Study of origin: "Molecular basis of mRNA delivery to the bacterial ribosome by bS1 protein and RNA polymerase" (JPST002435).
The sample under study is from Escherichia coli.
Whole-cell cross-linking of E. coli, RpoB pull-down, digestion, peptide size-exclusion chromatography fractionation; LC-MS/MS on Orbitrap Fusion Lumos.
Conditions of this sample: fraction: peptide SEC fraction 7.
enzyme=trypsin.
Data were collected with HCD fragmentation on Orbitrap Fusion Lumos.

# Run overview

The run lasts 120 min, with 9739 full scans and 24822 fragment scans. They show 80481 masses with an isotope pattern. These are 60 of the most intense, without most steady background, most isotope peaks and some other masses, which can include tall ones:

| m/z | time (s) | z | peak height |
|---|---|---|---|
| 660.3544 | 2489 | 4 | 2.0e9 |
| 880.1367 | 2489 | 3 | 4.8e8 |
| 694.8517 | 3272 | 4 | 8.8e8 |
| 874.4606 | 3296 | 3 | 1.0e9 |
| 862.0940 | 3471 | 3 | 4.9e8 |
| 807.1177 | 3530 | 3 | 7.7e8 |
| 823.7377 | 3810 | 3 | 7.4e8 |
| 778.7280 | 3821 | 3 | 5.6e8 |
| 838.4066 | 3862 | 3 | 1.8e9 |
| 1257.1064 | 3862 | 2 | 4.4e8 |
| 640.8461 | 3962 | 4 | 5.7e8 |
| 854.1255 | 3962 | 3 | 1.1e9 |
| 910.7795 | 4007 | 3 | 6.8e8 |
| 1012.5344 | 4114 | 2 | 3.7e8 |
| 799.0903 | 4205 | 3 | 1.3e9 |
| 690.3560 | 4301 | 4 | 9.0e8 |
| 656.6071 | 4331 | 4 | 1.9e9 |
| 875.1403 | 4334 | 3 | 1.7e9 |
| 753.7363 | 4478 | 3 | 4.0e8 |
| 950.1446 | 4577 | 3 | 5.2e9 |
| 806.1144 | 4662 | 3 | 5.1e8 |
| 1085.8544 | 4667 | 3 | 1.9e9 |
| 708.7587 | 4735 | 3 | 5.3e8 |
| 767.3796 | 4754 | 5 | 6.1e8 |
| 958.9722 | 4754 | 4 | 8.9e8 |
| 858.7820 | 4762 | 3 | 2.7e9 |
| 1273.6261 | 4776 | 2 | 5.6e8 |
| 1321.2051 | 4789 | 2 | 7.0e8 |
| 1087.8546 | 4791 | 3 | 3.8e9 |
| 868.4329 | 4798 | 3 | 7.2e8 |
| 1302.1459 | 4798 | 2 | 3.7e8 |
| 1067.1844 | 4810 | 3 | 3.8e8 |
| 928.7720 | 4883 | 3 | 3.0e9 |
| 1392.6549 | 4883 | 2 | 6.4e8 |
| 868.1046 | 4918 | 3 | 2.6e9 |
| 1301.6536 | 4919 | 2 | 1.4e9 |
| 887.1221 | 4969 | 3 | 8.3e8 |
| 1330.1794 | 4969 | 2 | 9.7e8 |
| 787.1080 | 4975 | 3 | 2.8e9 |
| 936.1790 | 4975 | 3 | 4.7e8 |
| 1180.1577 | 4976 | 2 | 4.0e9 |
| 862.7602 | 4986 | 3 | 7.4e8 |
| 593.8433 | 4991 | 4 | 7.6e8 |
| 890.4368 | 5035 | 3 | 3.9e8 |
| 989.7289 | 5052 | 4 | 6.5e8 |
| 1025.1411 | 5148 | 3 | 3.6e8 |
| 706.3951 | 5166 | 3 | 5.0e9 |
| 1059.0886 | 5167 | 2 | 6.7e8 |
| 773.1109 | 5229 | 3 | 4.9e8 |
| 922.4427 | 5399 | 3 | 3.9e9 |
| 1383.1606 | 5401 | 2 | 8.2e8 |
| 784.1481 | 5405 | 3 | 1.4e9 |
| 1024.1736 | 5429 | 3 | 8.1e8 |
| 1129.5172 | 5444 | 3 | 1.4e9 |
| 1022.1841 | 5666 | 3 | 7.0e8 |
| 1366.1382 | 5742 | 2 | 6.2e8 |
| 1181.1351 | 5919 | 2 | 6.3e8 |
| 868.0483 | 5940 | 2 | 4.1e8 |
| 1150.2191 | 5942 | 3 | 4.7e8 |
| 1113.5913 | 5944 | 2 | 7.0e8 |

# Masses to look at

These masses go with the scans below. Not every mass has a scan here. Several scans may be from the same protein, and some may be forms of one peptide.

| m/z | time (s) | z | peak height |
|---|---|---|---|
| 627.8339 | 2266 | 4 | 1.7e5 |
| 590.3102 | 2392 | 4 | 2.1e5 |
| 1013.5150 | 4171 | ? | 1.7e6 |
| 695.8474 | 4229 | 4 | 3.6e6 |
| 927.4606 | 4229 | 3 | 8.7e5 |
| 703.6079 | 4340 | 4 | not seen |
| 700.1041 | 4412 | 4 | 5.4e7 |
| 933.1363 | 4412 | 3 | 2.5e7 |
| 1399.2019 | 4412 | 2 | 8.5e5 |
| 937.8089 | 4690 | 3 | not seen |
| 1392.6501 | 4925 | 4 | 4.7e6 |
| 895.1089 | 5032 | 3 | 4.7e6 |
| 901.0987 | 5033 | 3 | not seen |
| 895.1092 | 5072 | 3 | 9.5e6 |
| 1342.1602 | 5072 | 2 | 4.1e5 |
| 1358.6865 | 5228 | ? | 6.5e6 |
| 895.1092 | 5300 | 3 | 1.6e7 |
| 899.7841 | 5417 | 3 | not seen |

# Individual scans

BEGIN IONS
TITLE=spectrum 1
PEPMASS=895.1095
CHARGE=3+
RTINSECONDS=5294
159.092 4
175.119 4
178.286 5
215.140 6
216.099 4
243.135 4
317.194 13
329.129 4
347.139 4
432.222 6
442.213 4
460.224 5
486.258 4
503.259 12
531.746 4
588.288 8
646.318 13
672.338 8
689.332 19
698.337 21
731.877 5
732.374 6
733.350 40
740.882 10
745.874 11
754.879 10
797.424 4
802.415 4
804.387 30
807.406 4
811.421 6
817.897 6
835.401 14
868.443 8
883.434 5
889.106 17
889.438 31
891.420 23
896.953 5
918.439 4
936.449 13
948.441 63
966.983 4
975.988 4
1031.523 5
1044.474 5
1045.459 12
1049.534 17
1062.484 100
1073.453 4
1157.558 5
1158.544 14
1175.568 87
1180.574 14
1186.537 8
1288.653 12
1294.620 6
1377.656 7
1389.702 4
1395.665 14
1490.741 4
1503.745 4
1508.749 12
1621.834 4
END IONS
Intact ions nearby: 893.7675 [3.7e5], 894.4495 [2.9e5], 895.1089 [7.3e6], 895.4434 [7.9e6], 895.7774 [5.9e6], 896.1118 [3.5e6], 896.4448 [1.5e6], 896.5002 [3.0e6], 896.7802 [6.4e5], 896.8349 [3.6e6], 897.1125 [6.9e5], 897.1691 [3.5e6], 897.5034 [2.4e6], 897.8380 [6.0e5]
Explained peaks:
| m/z | ion |
|---|---|
| 159.092 | immonium W |
| 175.119 | y_1 |
| 215.140 | a_2 |
| 216.099 | internal NT |
| 243.135 | b_2 |
| 317.194 | y_3 |
| 329.129 | internal MNT-H2O |
| 347.139 | internal MNT |
| 432.222 | y_4 |
| 460.224 | internal TLMN |
| 486.258 | b_4 |
| 503.259 | y_5 |
| 531.746 | y_11++ |
| 588.288 | y_12++ |
| 646.318 | y_6 |
| 672.338 | b_5 |
| 689.332 | b_11-H2O++ |
| 698.337 | b_11++ |
| 733.350 | y_7 |
| 745.874 | b_12-H2O++ |
| 754.879 | b_12++ |
| 802.415 | b_13-H2O++ |
| 804.387 | y_8 |
| 807.406 | a_6 |
| 811.421 | b_13++ |
| 817.897 | y_16++ |
| 835.401 | b_6 |
| 868.443 | b_14++ |
| 889.106 | prec-H2O+++ |
| 889.438 | prec-NH3+++ |
| 891.420 | y_9 |
| 896.953 | b_15++ |
| 918.439 | b_7-H2O |
| 936.449 | b_7 |
| 948.441 | y_10 |
| 966.983 | b_17-H2O++ |
| 975.988 | b_17++ |
| 1031.523 | b_8-H2O |
| 1044.474 | y_11-H2O |
| 1045.459 | y_11-NH3 |
| 1049.534 | b_8 |
| 1062.484 | y_11 |
| 1157.558 | y_12-H2O |
| 1158.544 | y_12-NH3 |
| 1175.568 | y_12 |
| 1180.574 | b_9 |
| 1288.653 | y_13 |
| 1294.620 | b_10 |
| 1377.656 | b_11-H2O |
| 1389.702 | y_14 |
| 1395.665 | b_11 |
| 1490.741 | b_12-H2O |
| 1503.745 | y_15 |
| 1508.749 | b_12 |
| 1621.834 | b_13 |
Proposed peptide: IEKDWYTLMNTIINGSASE(+14.02)ADAAR
Match probability: 90%
Competing matches: -
Source protein: Stringent starvation protein A (sspA, P0ACA5)

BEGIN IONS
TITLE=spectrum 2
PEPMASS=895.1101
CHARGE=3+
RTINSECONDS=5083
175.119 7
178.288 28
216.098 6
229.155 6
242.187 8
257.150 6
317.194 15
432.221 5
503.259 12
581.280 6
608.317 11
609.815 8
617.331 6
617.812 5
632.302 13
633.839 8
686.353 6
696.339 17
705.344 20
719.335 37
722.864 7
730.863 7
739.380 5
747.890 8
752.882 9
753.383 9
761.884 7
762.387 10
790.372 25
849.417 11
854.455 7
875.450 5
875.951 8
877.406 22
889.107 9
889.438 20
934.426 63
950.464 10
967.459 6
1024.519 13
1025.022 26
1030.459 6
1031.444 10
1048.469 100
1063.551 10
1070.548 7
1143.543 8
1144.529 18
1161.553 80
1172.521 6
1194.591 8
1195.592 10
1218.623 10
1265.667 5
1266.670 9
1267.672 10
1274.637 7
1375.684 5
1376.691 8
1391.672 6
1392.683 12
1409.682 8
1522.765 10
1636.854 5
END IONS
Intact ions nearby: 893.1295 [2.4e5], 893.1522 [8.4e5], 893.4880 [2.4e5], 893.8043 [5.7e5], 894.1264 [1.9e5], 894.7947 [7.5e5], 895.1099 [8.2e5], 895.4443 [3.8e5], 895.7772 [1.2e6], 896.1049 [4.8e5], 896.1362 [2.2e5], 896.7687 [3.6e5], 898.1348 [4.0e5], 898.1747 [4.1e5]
Same precursor as scan 1, but 4 min earlier. A modification may sit on another residue here, which would move the fragments between the two sites. Recurring here: that scan's y_1, y_3, y_4 and y_5.
Explained peaks:
| m/z | ion |
|---|---|
| 175.119 | y_1 |
| 216.098 | internal NT |
| 229.155 | a_2 |
| 257.150 | b_2 |
| 317.194 | y_3 |
| 432.221 | y_4 |
| 503.259 | y_5 |
| 581.280 | y_12++ |
| 632.302 | y_6 |
| 686.353 | b_5 |
| 696.339 | b_11-H2O++ |
| 705.344 | b_11++ |
| 719.335 | y_7 |
| 752.882 | b_12-H2O++ |
| 753.383 | b_12-H2O++ M+1 |
| 761.884 | b_12++ |
| 762.387 | b_12++ M+1 |
| 790.372 | y_8 |
| 849.417 | b_6 |
| 875.450 | b_14++ |
| 875.951 | b_14++ M+1 |
| 877.406 | y_9 |
| 889.107 | prec-H2O+++ |
| 889.438 | prec-NH3+++ |
| 934.426 | y_10 |
| 950.464 | b_7 |
| 1030.459 | y_11-H2O |
| 1031.444 | y_11-NH3 |
| 1048.469 | y_11 |
| 1063.551 | b_8 |
| 1143.543 | y_12-H2O |
| 1144.529 | y_12-NH3 |
| 1161.553 | y_12 |
| 1194.591 | b_9 |
| 1195.592 | b_9 M+1 |
| 1274.637 | y_13 |
| 1375.684 | y_14 |
| 1376.691 | y_14 M+1 |
| 1391.672 | b_11-H2O |
| 1409.682 | b_11 |
| 1522.765 | b_12 |
Proposed peptide: IE(+14.02)KDWYTLMNTIINGSASEADAAR
Match probability: 85%
Competing matches: -
Source protein: Stringent starvation protein A (sspA, P0ACA5)

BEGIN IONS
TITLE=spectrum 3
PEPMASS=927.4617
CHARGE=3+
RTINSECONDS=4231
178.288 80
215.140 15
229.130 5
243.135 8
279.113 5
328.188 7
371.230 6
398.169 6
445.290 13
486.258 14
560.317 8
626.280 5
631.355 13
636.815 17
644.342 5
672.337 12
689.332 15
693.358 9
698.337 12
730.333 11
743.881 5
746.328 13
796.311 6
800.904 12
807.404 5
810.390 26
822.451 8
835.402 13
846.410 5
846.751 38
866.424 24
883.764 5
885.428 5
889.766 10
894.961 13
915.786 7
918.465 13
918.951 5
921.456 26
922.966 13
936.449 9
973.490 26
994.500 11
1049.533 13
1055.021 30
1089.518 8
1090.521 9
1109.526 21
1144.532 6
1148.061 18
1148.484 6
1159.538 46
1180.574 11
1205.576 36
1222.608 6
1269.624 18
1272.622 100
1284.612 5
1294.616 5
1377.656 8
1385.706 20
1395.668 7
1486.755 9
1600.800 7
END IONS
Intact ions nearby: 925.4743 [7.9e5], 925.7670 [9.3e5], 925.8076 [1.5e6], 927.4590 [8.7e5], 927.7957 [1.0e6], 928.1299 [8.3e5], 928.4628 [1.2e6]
Relative to scan 1, this peptide measures about 97.06 Da heavier. The peaks in common include that scan's b_5, b_6, b_7, b_8, b_9, b_10, b_11 and b_11++. Moved by the same mass, divided by the ion's charge: scan 1's y_11 to 1159.538 (y_12 here), y_12 to 1272.622 (y_13 here), y_12++ to 636.815 (y_13++ here), y_13 to 1385.706 (y_14 here), y_14 to 1486.755 (y_15 here).
Explained peaks:
| m/z | ion |
|---|---|
| 215.140 | a_2 |
| 243.135 | b_2 |
| 371.230 | b_3 |
| 445.290 | y_4 |
| 486.258 | b_4 |
| 560.317 | y_5 |
| 631.355 | y_6 |
| 636.815 | y_13++ |
| 644.342 | a_5 |
| 672.337 | b_5 |
| 689.332 | b_11-H2O++ |
| 693.358 | y_14++ |
| 698.337 | b_11++ |
| 743.881 | y_15++ |
| 800.904 | y_16++ |
| 807.404 | a_6 |
| 835.402 | b_6 |
| 846.751 | y_23+++ |
| 866.424 | y_17++ |
| 889.766 | y_24+++ |
| 918.465 | y_9 |
| 921.456 | prec-H2O+++ |
| 922.966 | y_18++ |
| 936.449 | b_7 |
| 973.490 | y_19++ |
| 1049.533 | b_8 |
| 1055.021 | y_20++ |
| 1148.061 | y_21++ |
| 1159.538 | y_12 |
| 1180.574 | b_9 |
| 1205.576 | y_22++ |
| 1269.624 | y_23++ |
| 1272.622 | y_13 |
| 1294.616 | b_10 |
| 1377.656 | b_11-H2O |
| 1385.706 | y_14 |
| 1395.668 | b_11 |
| 1486.755 | y_15 |
| 1600.800 | y_16 |
Proposed peptide: IEKDWYTLMNTIIN(-17.03)GSASEADAARK
Match probability: 70%
Competing matches: -
Source protein: Stringent starvation protein A (sspA, P0ACA5), if the peptide is right

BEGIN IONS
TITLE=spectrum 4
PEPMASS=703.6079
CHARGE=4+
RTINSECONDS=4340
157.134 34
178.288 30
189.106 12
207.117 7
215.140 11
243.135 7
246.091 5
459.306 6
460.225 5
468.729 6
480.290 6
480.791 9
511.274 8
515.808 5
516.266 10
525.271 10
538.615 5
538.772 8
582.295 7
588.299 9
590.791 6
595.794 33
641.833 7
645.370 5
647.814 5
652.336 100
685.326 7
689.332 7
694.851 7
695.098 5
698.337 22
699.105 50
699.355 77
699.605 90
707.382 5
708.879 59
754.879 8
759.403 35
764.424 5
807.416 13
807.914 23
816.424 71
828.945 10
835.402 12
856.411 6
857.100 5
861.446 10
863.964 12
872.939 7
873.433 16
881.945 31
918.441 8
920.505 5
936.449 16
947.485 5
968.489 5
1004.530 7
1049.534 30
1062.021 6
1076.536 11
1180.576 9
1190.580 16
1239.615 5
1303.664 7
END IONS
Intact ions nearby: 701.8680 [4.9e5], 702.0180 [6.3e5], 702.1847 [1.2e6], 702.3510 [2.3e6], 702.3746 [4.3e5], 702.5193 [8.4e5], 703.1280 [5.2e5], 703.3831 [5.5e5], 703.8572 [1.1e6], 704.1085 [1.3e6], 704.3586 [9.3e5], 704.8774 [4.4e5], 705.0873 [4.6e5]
Compared with scan 1, this peptide measures about 128.10 Da heavier. Recurring here: scan 1's b_2, b_6, b_7, b_8, b_9, b_11++ and b_12++. Moved by the same mass, divided by the ion's charge: that scan's y_7 to 861.446 (y_8 here), y_10 to 1076.536 (y_11 here), y_11 to 1190.580 (y_12 here), y_11++ to 595.794 (y_12++ here), y_12 to 1303.664 (y_13 here).
Explained peaks:
| m/z | ion |
|---|---|
| 215.140 | a_2 |
| 243.135 | b_2 |
| 246.091 | internal MN |
| 459.306 | y_4 |
| 460.225 | internal TLMN |
| 468.729 | b_7++ |
| 516.266 | b_8-H2O++ |
| 525.271 | b_8++ |
| 538.772 | y_11++ |
| 588.299 | y_17+++ |
| 590.791 | b_9++ |
| 595.794 | y_12++ |
| 645.370 | y_6 |
| 647.814 | b_10++ |
| 652.336 | y_13++ |
| 689.332 | b_11-H2O++ |
| 698.337 | b_11++ |
| 699.105 | prec-H2O++++ |
| 699.355 | prec-NH3++++ |
| 699.605 | prec-NH3++++ M+1 |
| 708.879 | y_14++ |
| 754.879 | b_12++ |
| 759.403 | y_15++ |
| 807.416 | y_16-H2O++ |
| 807.914 | y_16-NH3++ |
| 816.424 | y_16++ |
| 835.402 | b_6 |
| 857.100 | y_23+++ |
| 861.446 | y_8 |
| 872.939 | y_17-H2O++ |
| 873.433 | y_17-NH3++ |
| 881.945 | y_17++ |
| 918.441 | b_7-H2O |
| 936.449 | b_7 |
| 1049.534 | b_8 |
| 1062.021 | y_20-NH3++ |
| 1076.536 | y_11 |
| 1180.576 | b_9 |
| 1190.580 | y_12 |
| 1303.664 | y_13 |
Proposed peptide: IEKDWYTLMNTIINGSASEADAAR(+14.02)K
Match probability: 80%
Competing matches: -
Source protein: Stringent starvation protein A (sspA, P0ACA5), if the peptide is right

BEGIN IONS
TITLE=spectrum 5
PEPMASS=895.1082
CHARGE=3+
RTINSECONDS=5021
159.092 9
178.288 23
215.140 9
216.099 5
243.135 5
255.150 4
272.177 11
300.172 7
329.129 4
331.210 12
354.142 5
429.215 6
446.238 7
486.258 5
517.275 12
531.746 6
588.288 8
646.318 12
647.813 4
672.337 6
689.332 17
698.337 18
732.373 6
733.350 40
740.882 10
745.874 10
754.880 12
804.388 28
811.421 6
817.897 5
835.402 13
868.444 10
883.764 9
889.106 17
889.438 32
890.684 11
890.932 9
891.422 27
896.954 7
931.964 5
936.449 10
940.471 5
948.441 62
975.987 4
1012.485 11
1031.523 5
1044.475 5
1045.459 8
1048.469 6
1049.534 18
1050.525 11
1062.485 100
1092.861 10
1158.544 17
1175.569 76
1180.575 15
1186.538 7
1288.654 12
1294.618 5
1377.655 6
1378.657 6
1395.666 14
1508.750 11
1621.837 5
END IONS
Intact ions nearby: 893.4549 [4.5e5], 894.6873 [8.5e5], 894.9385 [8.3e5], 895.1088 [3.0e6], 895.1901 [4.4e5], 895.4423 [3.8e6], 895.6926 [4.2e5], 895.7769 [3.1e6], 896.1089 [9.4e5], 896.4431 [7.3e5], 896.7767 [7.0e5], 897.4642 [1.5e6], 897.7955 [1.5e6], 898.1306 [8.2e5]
Same precursor as scan 1, but 5 min earlier. A modification may sit on another residue here, which would move the fragments between the two sites. Shared peaks include scan 1's y_9, y_10, y_11, y_11++, y_12, y_12++, y_13 and y_16++.
Explained peaks:
| m/z | ion |
|---|---|
| 159.092 | immonium W |
| 215.140 | a_2 |
| 216.099 | internal NT |
| 243.135 | b_2 |
| 331.210 | y_3 |
| 429.215 | y_4-NH3 |
| 446.238 | y_4 |
| 486.258 | b_4 |
| 517.275 | y_5 |
| 531.746 | y_11++ |
| 588.288 | y_12++ |
| 646.318 | y_6 |
| 647.813 | b_10++ |
| 672.337 | b_5 |
| 689.332 | b_11-H2O++ |
| 698.337 | b_11++ |
| 733.350 | y_7 |
| 745.874 | b_12-H2O++ |
| 754.880 | b_12++ |
| 804.388 | y_8 |
| 811.421 | b_13++ |
| 817.897 | y_16++ |
| 835.402 | b_6 |
| 868.444 | b_14++ |
| 889.106 | prec-H2O+++ |
| 889.438 | prec-NH3+++ |
| 891.422 | y_9 |
| 896.954 | b_15++ |
| 931.964 | b_16-NH3++ |
| 936.449 | b_7 |
| 940.471 | b_16++ |
| 948.441 | y_10 |
| 975.987 | b_17++ |
| 1031.523 | b_8-H2O |
| 1044.475 | y_11-H2O |
| 1045.459 | y_11-NH3 |
| 1049.534 | b_8 |
| 1062.485 | y_11 |
| 1158.544 | y_12-NH3 |
| 1175.569 | y_12 |
| 1180.575 | b_9 |
| 1288.654 | y_13 |
| 1294.618 | b_10 |
| 1377.655 | b_11-H2O |
| 1378.657 | b_11-H2O M+1 |
| 1395.666 | b_11 |
| 1508.750 | b_12 |
| 1621.837 | b_13 |
Proposed peptide: IEKDWYTLMNTIINGSASEADAAR(+14.02)
Match probability: 70%
Competing matches: IEKDWYTLMNTIINGSASEAD(+14.02)AAR (15%)
Source protein: Stringent starvation protein A (sspA, P0ACA5)

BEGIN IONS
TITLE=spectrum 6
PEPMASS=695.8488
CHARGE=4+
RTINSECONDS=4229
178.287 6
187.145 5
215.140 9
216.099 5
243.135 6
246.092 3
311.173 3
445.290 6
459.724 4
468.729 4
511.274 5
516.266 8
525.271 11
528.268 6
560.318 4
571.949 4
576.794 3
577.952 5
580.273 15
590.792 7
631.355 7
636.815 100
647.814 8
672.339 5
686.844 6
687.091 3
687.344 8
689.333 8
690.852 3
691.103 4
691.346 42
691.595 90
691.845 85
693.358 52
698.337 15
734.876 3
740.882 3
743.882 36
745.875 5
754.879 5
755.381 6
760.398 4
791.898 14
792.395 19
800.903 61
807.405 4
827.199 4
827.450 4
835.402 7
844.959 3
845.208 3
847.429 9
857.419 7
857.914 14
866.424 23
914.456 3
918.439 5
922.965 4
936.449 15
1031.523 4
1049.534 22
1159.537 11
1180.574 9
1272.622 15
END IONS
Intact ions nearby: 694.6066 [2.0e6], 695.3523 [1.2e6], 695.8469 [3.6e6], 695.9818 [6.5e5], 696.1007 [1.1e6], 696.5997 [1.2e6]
Relative to scan 1, this peptide measures about 97.06 Da heavier. The peaks in common include that scan's b_2, b_5, b_6, b_7, b_8, b_9, b_11++ and b_12++. Moved by the same mass, divided by the ion's charge: scan 1's y_11 to 1159.537 (y_12 here), y_11++ to 580.273 (y_12++ here), y_12 to 1272.622 (y_13 here), y_12++ to 636.815 (y_13++ here), y_16++ to 866.424 (y_17++ here).
Explained peaks:
| m/z | ion |
|---|---|
| 215.140 | a_2 |
| 216.099 | internal NT |
| 243.135 | b_2 |
| 246.092 | internal MN |
| 445.290 | y_4 |
| 459.724 | b_7-H2O++ |
| 468.729 | b_7++ |
| 516.266 | b_8-H2O++ |
| 525.271 | b_8++ |
| 560.318 | y_5 |
| 577.952 | y_17+++ |
| 580.273 | y_12++ |
| 590.792 | b_9++ |
| 631.355 | y_6 |
| 636.815 | y_13++ |
| 647.814 | b_10++ |
| 672.339 | b_5 |
| 689.333 | b_11-H2O++ |
| 691.346 | prec-H2O++++ |
| 691.595 | prec-NH3++++ |
| 691.845 | prec-NH3++++ M+1 |
| 693.358 | y_14++ |
| 698.337 | b_11++ |
| 734.876 | y_15-H2O++ |
| 743.882 | y_15++ |
| 745.875 | b_12-H2O++ |
| 754.879 | b_12++ |
| 755.381 | b_12++ M+1 |
| 760.398 | y_7 |
| 791.898 | y_16-H2O++ |
| 792.395 | y_16-NH3++ |
| 800.903 | y_16++ |
| 807.405 | a_6 |
| 835.402 | b_6 |
| 847.429 | y_8 |
| 857.419 | y_17-H2O++ |
| 857.914 | y_17-NH3++ |
| 866.424 | y_17++ |
| 914.456 | y_18-NH3++ |
| 918.439 | b_7-H2O |
| 922.965 | y_18++ |
| 936.449 | b_7 |
| 1031.523 | b_8-H2O |
| 1049.534 | b_8 |
| 1159.537 | y_12 |
| 1180.574 | b_9 |
| 1272.622 | y_13 |
Proposed peptide: IEKDWYTLMNTIIN(-17.03)GSASEADAARK
Match probability: 70%
Competing matches: -
Source protein: Stringent starvation protein A (sspA, P0ACA5), if the peptide is right

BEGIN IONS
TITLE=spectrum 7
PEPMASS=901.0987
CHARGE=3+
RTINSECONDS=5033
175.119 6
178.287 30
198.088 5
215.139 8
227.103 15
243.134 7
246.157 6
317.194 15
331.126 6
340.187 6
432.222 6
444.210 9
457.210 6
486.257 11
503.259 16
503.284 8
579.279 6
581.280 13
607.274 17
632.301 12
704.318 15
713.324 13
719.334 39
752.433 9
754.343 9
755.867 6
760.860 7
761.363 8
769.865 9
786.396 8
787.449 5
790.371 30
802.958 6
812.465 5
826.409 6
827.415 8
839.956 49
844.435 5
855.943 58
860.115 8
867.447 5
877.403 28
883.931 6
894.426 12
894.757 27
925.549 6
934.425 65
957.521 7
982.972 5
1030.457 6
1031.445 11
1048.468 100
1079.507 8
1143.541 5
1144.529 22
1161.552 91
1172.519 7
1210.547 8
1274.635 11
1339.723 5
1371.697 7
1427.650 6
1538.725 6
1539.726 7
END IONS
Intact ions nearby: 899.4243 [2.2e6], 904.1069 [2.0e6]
Compared with scan 2, this peptide measures about 17.97 Da heavier. The peaks in common include that scan's y_7, y_8, y_9, y_10, y_11, y_12, y_12++ and y_13. Shifted by that mass: that scan's b_11 to 1427.650.
Explained peaks:
| m/z | ion |
|---|---|
| 175.119 | y_1 |
| 215.139 | a_2 |
| 243.134 | b_2 |
| 246.157 | y_2 |
| 317.194 | y_3 |
| 432.222 | y_4 |
| 486.257 | b_4 |
| 503.259 | y_5 |
| 581.280 | y_12++ |
| 632.301 | y_6 |
| 719.334 | y_7 |
| 790.371 | y_8 |
| 827.415 | b_13++ |
| 877.403 | y_9 |
| 934.425 | y_10 |
| 982.972 | b_17-H2O++ |
| 1030.457 | y_11-H2O |
| 1031.445 | y_11-NH3 |
| 1048.468 | y_11 |
| 1143.541 | y_12-H2O |
| 1144.529 | y_12-NH3 |
| 1161.552 | y_12 |
| 1274.635 | y_13 |
| 1427.650 | b_11 |
Proposed peptide: IEKDW(+31.99)YTLMNTIINGSASEADAAR
Match probability: 85%
Competing matches: -
Source protein: Stringent starvation protein A (sspA, P0ACA5)

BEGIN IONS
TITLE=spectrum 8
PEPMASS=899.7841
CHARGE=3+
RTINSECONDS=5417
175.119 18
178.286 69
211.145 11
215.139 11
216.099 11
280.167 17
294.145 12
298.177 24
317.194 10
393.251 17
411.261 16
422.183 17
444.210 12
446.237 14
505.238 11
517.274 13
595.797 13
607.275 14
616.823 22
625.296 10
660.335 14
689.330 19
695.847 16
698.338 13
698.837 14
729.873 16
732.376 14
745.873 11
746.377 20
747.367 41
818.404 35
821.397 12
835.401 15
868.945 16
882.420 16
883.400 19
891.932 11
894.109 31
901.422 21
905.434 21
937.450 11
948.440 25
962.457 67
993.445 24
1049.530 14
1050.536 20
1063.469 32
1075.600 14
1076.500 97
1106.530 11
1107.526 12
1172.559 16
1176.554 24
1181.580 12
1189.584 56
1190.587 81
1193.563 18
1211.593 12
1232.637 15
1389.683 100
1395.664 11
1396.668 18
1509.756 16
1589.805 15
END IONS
Explained peaks: none
Proposed peptide: none found

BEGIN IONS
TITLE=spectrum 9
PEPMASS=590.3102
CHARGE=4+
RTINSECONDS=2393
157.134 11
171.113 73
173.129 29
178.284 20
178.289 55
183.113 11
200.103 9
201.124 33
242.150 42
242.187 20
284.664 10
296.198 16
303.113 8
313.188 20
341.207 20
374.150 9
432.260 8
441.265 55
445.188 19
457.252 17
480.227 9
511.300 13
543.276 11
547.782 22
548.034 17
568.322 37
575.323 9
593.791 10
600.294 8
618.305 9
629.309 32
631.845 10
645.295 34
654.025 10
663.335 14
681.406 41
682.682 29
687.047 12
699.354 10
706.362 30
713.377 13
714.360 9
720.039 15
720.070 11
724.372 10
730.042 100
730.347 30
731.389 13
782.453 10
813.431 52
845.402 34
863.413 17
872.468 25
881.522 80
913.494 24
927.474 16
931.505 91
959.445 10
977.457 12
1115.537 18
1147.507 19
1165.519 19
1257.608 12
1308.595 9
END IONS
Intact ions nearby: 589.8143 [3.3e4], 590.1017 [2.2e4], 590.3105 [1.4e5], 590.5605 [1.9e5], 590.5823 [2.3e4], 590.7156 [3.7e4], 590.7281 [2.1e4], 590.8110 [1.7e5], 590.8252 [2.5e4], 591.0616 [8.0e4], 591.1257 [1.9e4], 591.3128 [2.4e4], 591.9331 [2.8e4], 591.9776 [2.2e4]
Explained peaks:
| m/z | ion |
|---|---|
| 157.134 | a_2 |
| 242.150 | b_3 |
| 480.227 | b_9++ |
| 706.362 | y_18+++ |
| 730.347 | y_6 |
| 872.468 | b_16++ |
| 959.445 | b_9 |
Proposed peptide: ALGRDGM(+15.99)IEVTVTIRDNQPEK
Match probability: 60%
Competing matches: -
Source protein: Uncharacterized isomerase YddE (yddE, P58292), if the peptide is right

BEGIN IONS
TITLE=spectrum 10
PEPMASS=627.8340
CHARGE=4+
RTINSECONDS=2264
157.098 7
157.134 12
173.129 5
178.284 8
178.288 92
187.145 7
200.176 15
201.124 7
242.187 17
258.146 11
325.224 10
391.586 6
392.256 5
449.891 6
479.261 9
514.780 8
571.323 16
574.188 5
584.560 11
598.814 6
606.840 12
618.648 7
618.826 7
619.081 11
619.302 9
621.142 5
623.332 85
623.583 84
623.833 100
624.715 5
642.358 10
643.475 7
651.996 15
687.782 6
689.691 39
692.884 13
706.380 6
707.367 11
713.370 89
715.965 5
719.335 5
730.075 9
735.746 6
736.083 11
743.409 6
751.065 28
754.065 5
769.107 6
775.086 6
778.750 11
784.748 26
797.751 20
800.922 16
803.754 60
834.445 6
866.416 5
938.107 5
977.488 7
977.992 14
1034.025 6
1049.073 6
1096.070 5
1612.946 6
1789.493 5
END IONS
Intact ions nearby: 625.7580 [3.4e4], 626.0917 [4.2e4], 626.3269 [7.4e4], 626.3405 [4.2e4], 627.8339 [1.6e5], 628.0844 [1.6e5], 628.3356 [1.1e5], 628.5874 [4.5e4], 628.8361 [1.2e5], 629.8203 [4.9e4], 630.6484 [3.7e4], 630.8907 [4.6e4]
Explained peaks:
| m/z | ion |
|---|---|
| 157.098 | b_2 |
| 173.129 | internal IS-CO |
| 201.124 | internal IS |
| 258.146 | b_3 |
| 479.261 | y_8++ |
| 514.780 | y_9++ |
| 571.323 | y_10++ |
| 606.840 | y_11++ |
| 623.332 | prec-H2O++++ |
| 623.583 | prec-NH3++++ |
| 623.833 | prec-NH3++++ M+1 |
| 642.358 | y_12++ |
| 651.996 | y_18+++ |
| 689.691 | y_19+++ |
| 692.884 | y_13++ |
| 713.370 | y_20+++ |
| 743.409 | y_14++ |
| 751.065 | y_21+++ |
| 784.748 | y_22+++ |
| 800.922 | y_15++ |
| 803.754 | y_23+++ |
| 977.488 | y_18++ |
| 977.992 | y_18++ M+1 |
| 1034.025 | y_19++ |
Proposed peptide: VGTLAITDHDTTAAIAPAREEISR
Match probability: 99%
Competing matches: -
Source protein: 5'-3' exoribonuclease Rnm (rnm, P77766)

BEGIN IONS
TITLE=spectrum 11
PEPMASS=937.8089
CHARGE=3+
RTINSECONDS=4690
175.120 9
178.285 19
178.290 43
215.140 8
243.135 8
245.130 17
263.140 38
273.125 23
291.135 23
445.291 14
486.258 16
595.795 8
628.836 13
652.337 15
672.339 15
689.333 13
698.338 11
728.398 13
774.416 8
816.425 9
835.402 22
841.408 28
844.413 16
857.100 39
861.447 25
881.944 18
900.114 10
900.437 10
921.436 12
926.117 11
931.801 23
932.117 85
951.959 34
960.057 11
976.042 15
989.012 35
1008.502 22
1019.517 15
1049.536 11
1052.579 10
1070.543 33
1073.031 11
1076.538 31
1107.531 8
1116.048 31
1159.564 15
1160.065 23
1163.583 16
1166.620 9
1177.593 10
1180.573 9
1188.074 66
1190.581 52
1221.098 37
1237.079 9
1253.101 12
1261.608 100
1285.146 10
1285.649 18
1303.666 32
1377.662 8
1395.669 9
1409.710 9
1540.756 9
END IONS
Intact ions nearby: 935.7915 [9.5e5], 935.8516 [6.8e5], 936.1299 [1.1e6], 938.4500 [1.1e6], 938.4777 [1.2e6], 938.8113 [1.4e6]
Compared with scan 1, the neutral mass is about 128.10 Da heavier. The peaks in common include scan 1's b_2, b_4, b_5, b_6, b_8, b_9, b_11 and b_11++. Moved by the same mass: scan 1's y_3 to 445.291 (y_4 here), y_6 to 774.416 (y_7 here), y_7 to 861.447 (y_8 here), y_9 to 1019.517 (y_10 here), y_10 to 1076.538 (y_11 here).
Explained peaks:
| m/z | ion |
|---|---|
| 215.140 | a_2 |
| 243.135 | b_2 |
| 445.291 | y_4 |
| 486.258 | b_4 |
| 595.795 | y_12++ |
| 652.337 | y_13++ |
| 672.339 | b_5 |
| 689.333 | b_11-H2O++ |
| 698.338 | b_11++ |
| 774.416 | y_7 |
| 816.425 | y_16++ |
| 835.402 | b_6 |
| 844.413 | y_8-NH3 |
| 857.100 | y_23+++ |
| 861.447 | y_8 |
| 881.944 | y_17++ |
| 900.114 | y_24+++ |
| 931.801 | prec-H2O+++ |
| 989.012 | y_19++ |
| 1019.517 | y_10 |
| 1049.536 | b_8 |
| 1070.543 | y_20++ |
| 1076.538 | y_11 |
| 1163.583 | y_21++ |
| 1180.573 | b_9 |
| 1190.581 | y_12 |
| 1221.098 | y_22++ |
| 1285.146 | y_23++ |
| 1285.649 | y_13-H2O |
| 1303.666 | y_13 |
| 1377.662 | b_11-H2O |
| 1395.669 | b_11 |
Proposed peptide: IEKDWYTLMNTIINGSASE(+14.02)ADAARK
Match probability: 60%
Competing matches: IEKDWYTLMNTIINGSASEAD(+14.02)AARK (25%)
Source protein: Stringent starvation protein A (sspA, P0ACA5)

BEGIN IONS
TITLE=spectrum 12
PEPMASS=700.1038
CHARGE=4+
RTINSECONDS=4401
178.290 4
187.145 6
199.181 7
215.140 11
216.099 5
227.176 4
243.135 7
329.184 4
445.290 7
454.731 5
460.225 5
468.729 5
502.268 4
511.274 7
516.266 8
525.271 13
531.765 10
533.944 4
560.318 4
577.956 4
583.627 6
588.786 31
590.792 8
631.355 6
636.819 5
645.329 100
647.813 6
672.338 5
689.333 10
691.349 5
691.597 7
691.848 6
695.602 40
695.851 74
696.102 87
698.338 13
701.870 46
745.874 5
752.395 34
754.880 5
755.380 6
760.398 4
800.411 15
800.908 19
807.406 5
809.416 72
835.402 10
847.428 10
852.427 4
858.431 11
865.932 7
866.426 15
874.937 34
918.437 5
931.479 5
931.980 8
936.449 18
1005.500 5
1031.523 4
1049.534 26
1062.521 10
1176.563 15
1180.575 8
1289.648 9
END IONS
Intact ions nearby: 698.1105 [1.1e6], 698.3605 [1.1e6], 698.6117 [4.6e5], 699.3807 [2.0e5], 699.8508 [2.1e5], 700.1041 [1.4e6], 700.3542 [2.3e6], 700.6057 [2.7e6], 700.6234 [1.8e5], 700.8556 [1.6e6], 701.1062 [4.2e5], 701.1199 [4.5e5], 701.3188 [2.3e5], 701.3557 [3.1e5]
Compared with scan 1, the neutral mass is about 114.08 Da heavier. Shared peaks include that scan's b_2, b_5, b_6, b_7, b_8, b_9, b_11++ and b_12++. Shifted by that mass: scan 1's y_6 to 760.398 (y_7 here), y_7 to 847.428 (y_8 here), y_9 to 1005.500 (y_10 here), y_10 to 1062.521 (y_11 here), y_11 to 1176.563 (y_12 here).
Explained peaks:
| m/z | ion |
|---|---|
| 199.181 | internal II-CO |
| 215.140 | a_2 |
| 216.099 | internal NT |
| 227.176 | internal II |
| 243.135 | b_2 |
| 329.184 | internal NTI |
| 445.290 | y_4 |
| 460.225 | internal TLMN |
| 468.729 | b_7++ |
| 516.266 | b_8-H2O++ |
| 525.271 | b_8++ |
| 531.765 | y_11++ |
| 560.318 | y_5 |
| 583.627 | y_17+++ |
| 588.786 | y_12++ |
| 590.792 | b_9++ |
| 631.355 | y_6 |
| 636.819 | y_13-NH3++ |
| 645.329 | y_13++ |
| 647.813 | b_10++ |
| 672.338 | b_5 |
| 689.333 | b_11-H2O++ |
| 695.602 | prec-H2O++++ |
| 695.851 | prec-NH3++++ |
| 696.102 | prec-NH3++++ M+1 |
| 698.338 | b_11++ |
| 701.870 | y_14++ |
| 745.874 | b_12-H2O++ |
| 752.395 | y_15++ |
| 754.880 | b_12++ |
| 755.380 | b_12++ M+1 |
| 760.398 | y_7 |
| 800.411 | y_16-H2O++ |
| 800.908 | y_16-NH3++ |
| 807.406 | a_6 |
| 809.416 | y_16++ |
| 835.402 | b_6 |
| 847.428 | y_8 |
| 852.427 | y_23+++ |
| 865.932 | y_17-H2O++ |
| 866.426 | y_17-NH3++ |
| 874.937 | y_17++ |
| 918.437 | b_7-H2O |
| 931.479 | y_18++ |
| 931.980 | y_18++ M+1 |
| 936.449 | b_7 |
| 1005.500 | y_10 |
| 1031.523 | b_8-H2O |
| 1049.534 | b_8 |
| 1062.521 | y_11 |
| 1176.563 | y_12 |
| 1180.575 | b_9 |
| 1289.648 | y_13 |
Proposed peptide: IEKDWYTLMNTIINGSASEADAARK
Match probability: 99%
Competing matches: -
Source protein: Stringent starvation protein A (sspA, P0ACA5)

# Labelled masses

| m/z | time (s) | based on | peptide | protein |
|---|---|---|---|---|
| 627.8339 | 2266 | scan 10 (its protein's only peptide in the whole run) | VGTLAITDHDTTAAIAPAREEISR | rnm (rests on one peptide) |
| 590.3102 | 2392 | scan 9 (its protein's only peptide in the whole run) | ALGRDGM(+15.99)IEVTVTIRDNQPEK (uncertain) | yddE, if the peptide is right (rests on one peptide) |
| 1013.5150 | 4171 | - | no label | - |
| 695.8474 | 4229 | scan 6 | IEKDWYTLMNTIIN(-17.03)GSASEADAARK (uncertain) | sspA, if the peptide is right |
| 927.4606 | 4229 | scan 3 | IEKDWYTLMNTIIN(-17.03)GSASEADAARK (uncertain) | sspA, if the peptide is right |
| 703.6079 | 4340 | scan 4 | IEKDWYTLMNTIINGSASEADAAR(+14.02)K (uncertain) | sspA, if the peptide is right |
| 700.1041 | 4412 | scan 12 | IEKDWYTLMNTIINGSASEADAARK | sspA |
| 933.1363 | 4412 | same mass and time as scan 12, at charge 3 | IEKDWYTLMNTIINGSASEADAARK | sspA |
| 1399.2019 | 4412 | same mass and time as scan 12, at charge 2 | IEKDWYTLMNTIINGSASEADAARK | sspA |
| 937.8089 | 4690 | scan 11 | IEKDWYTLMNTIINGSASE(+14.02)ADAARK (site uncertain) | sspA |
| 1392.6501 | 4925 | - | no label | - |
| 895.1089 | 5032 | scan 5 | IEKDWYTLMNTIINGSASEADAAR(+14.02) (site uncertain) | sspA |
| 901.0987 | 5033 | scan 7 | IEKDW(+31.99)YTLMNTIINGSASEADAAR | sspA |
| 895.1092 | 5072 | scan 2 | IE(+14.02)KDWYTLMNTIINGSASEADAAR | sspA |
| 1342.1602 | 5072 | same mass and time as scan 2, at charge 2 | IE(+14.02)KDWYTLMNTIINGSASEADAAR | sspA |
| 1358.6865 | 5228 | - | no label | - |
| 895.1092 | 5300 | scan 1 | IEKDWYTLMNTIINGSASE(+14.02)ADAAR | sspA |
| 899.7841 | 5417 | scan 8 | no label | - |

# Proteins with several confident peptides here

- Scans 1, 2, 5, 7, 11 and 12: 2 peptides of Stringent starvation protein A (sspA, P0ACA5). These scans cover residues 106-130 of its 212 residues. Scans 3, 4 and 6 may belong here too.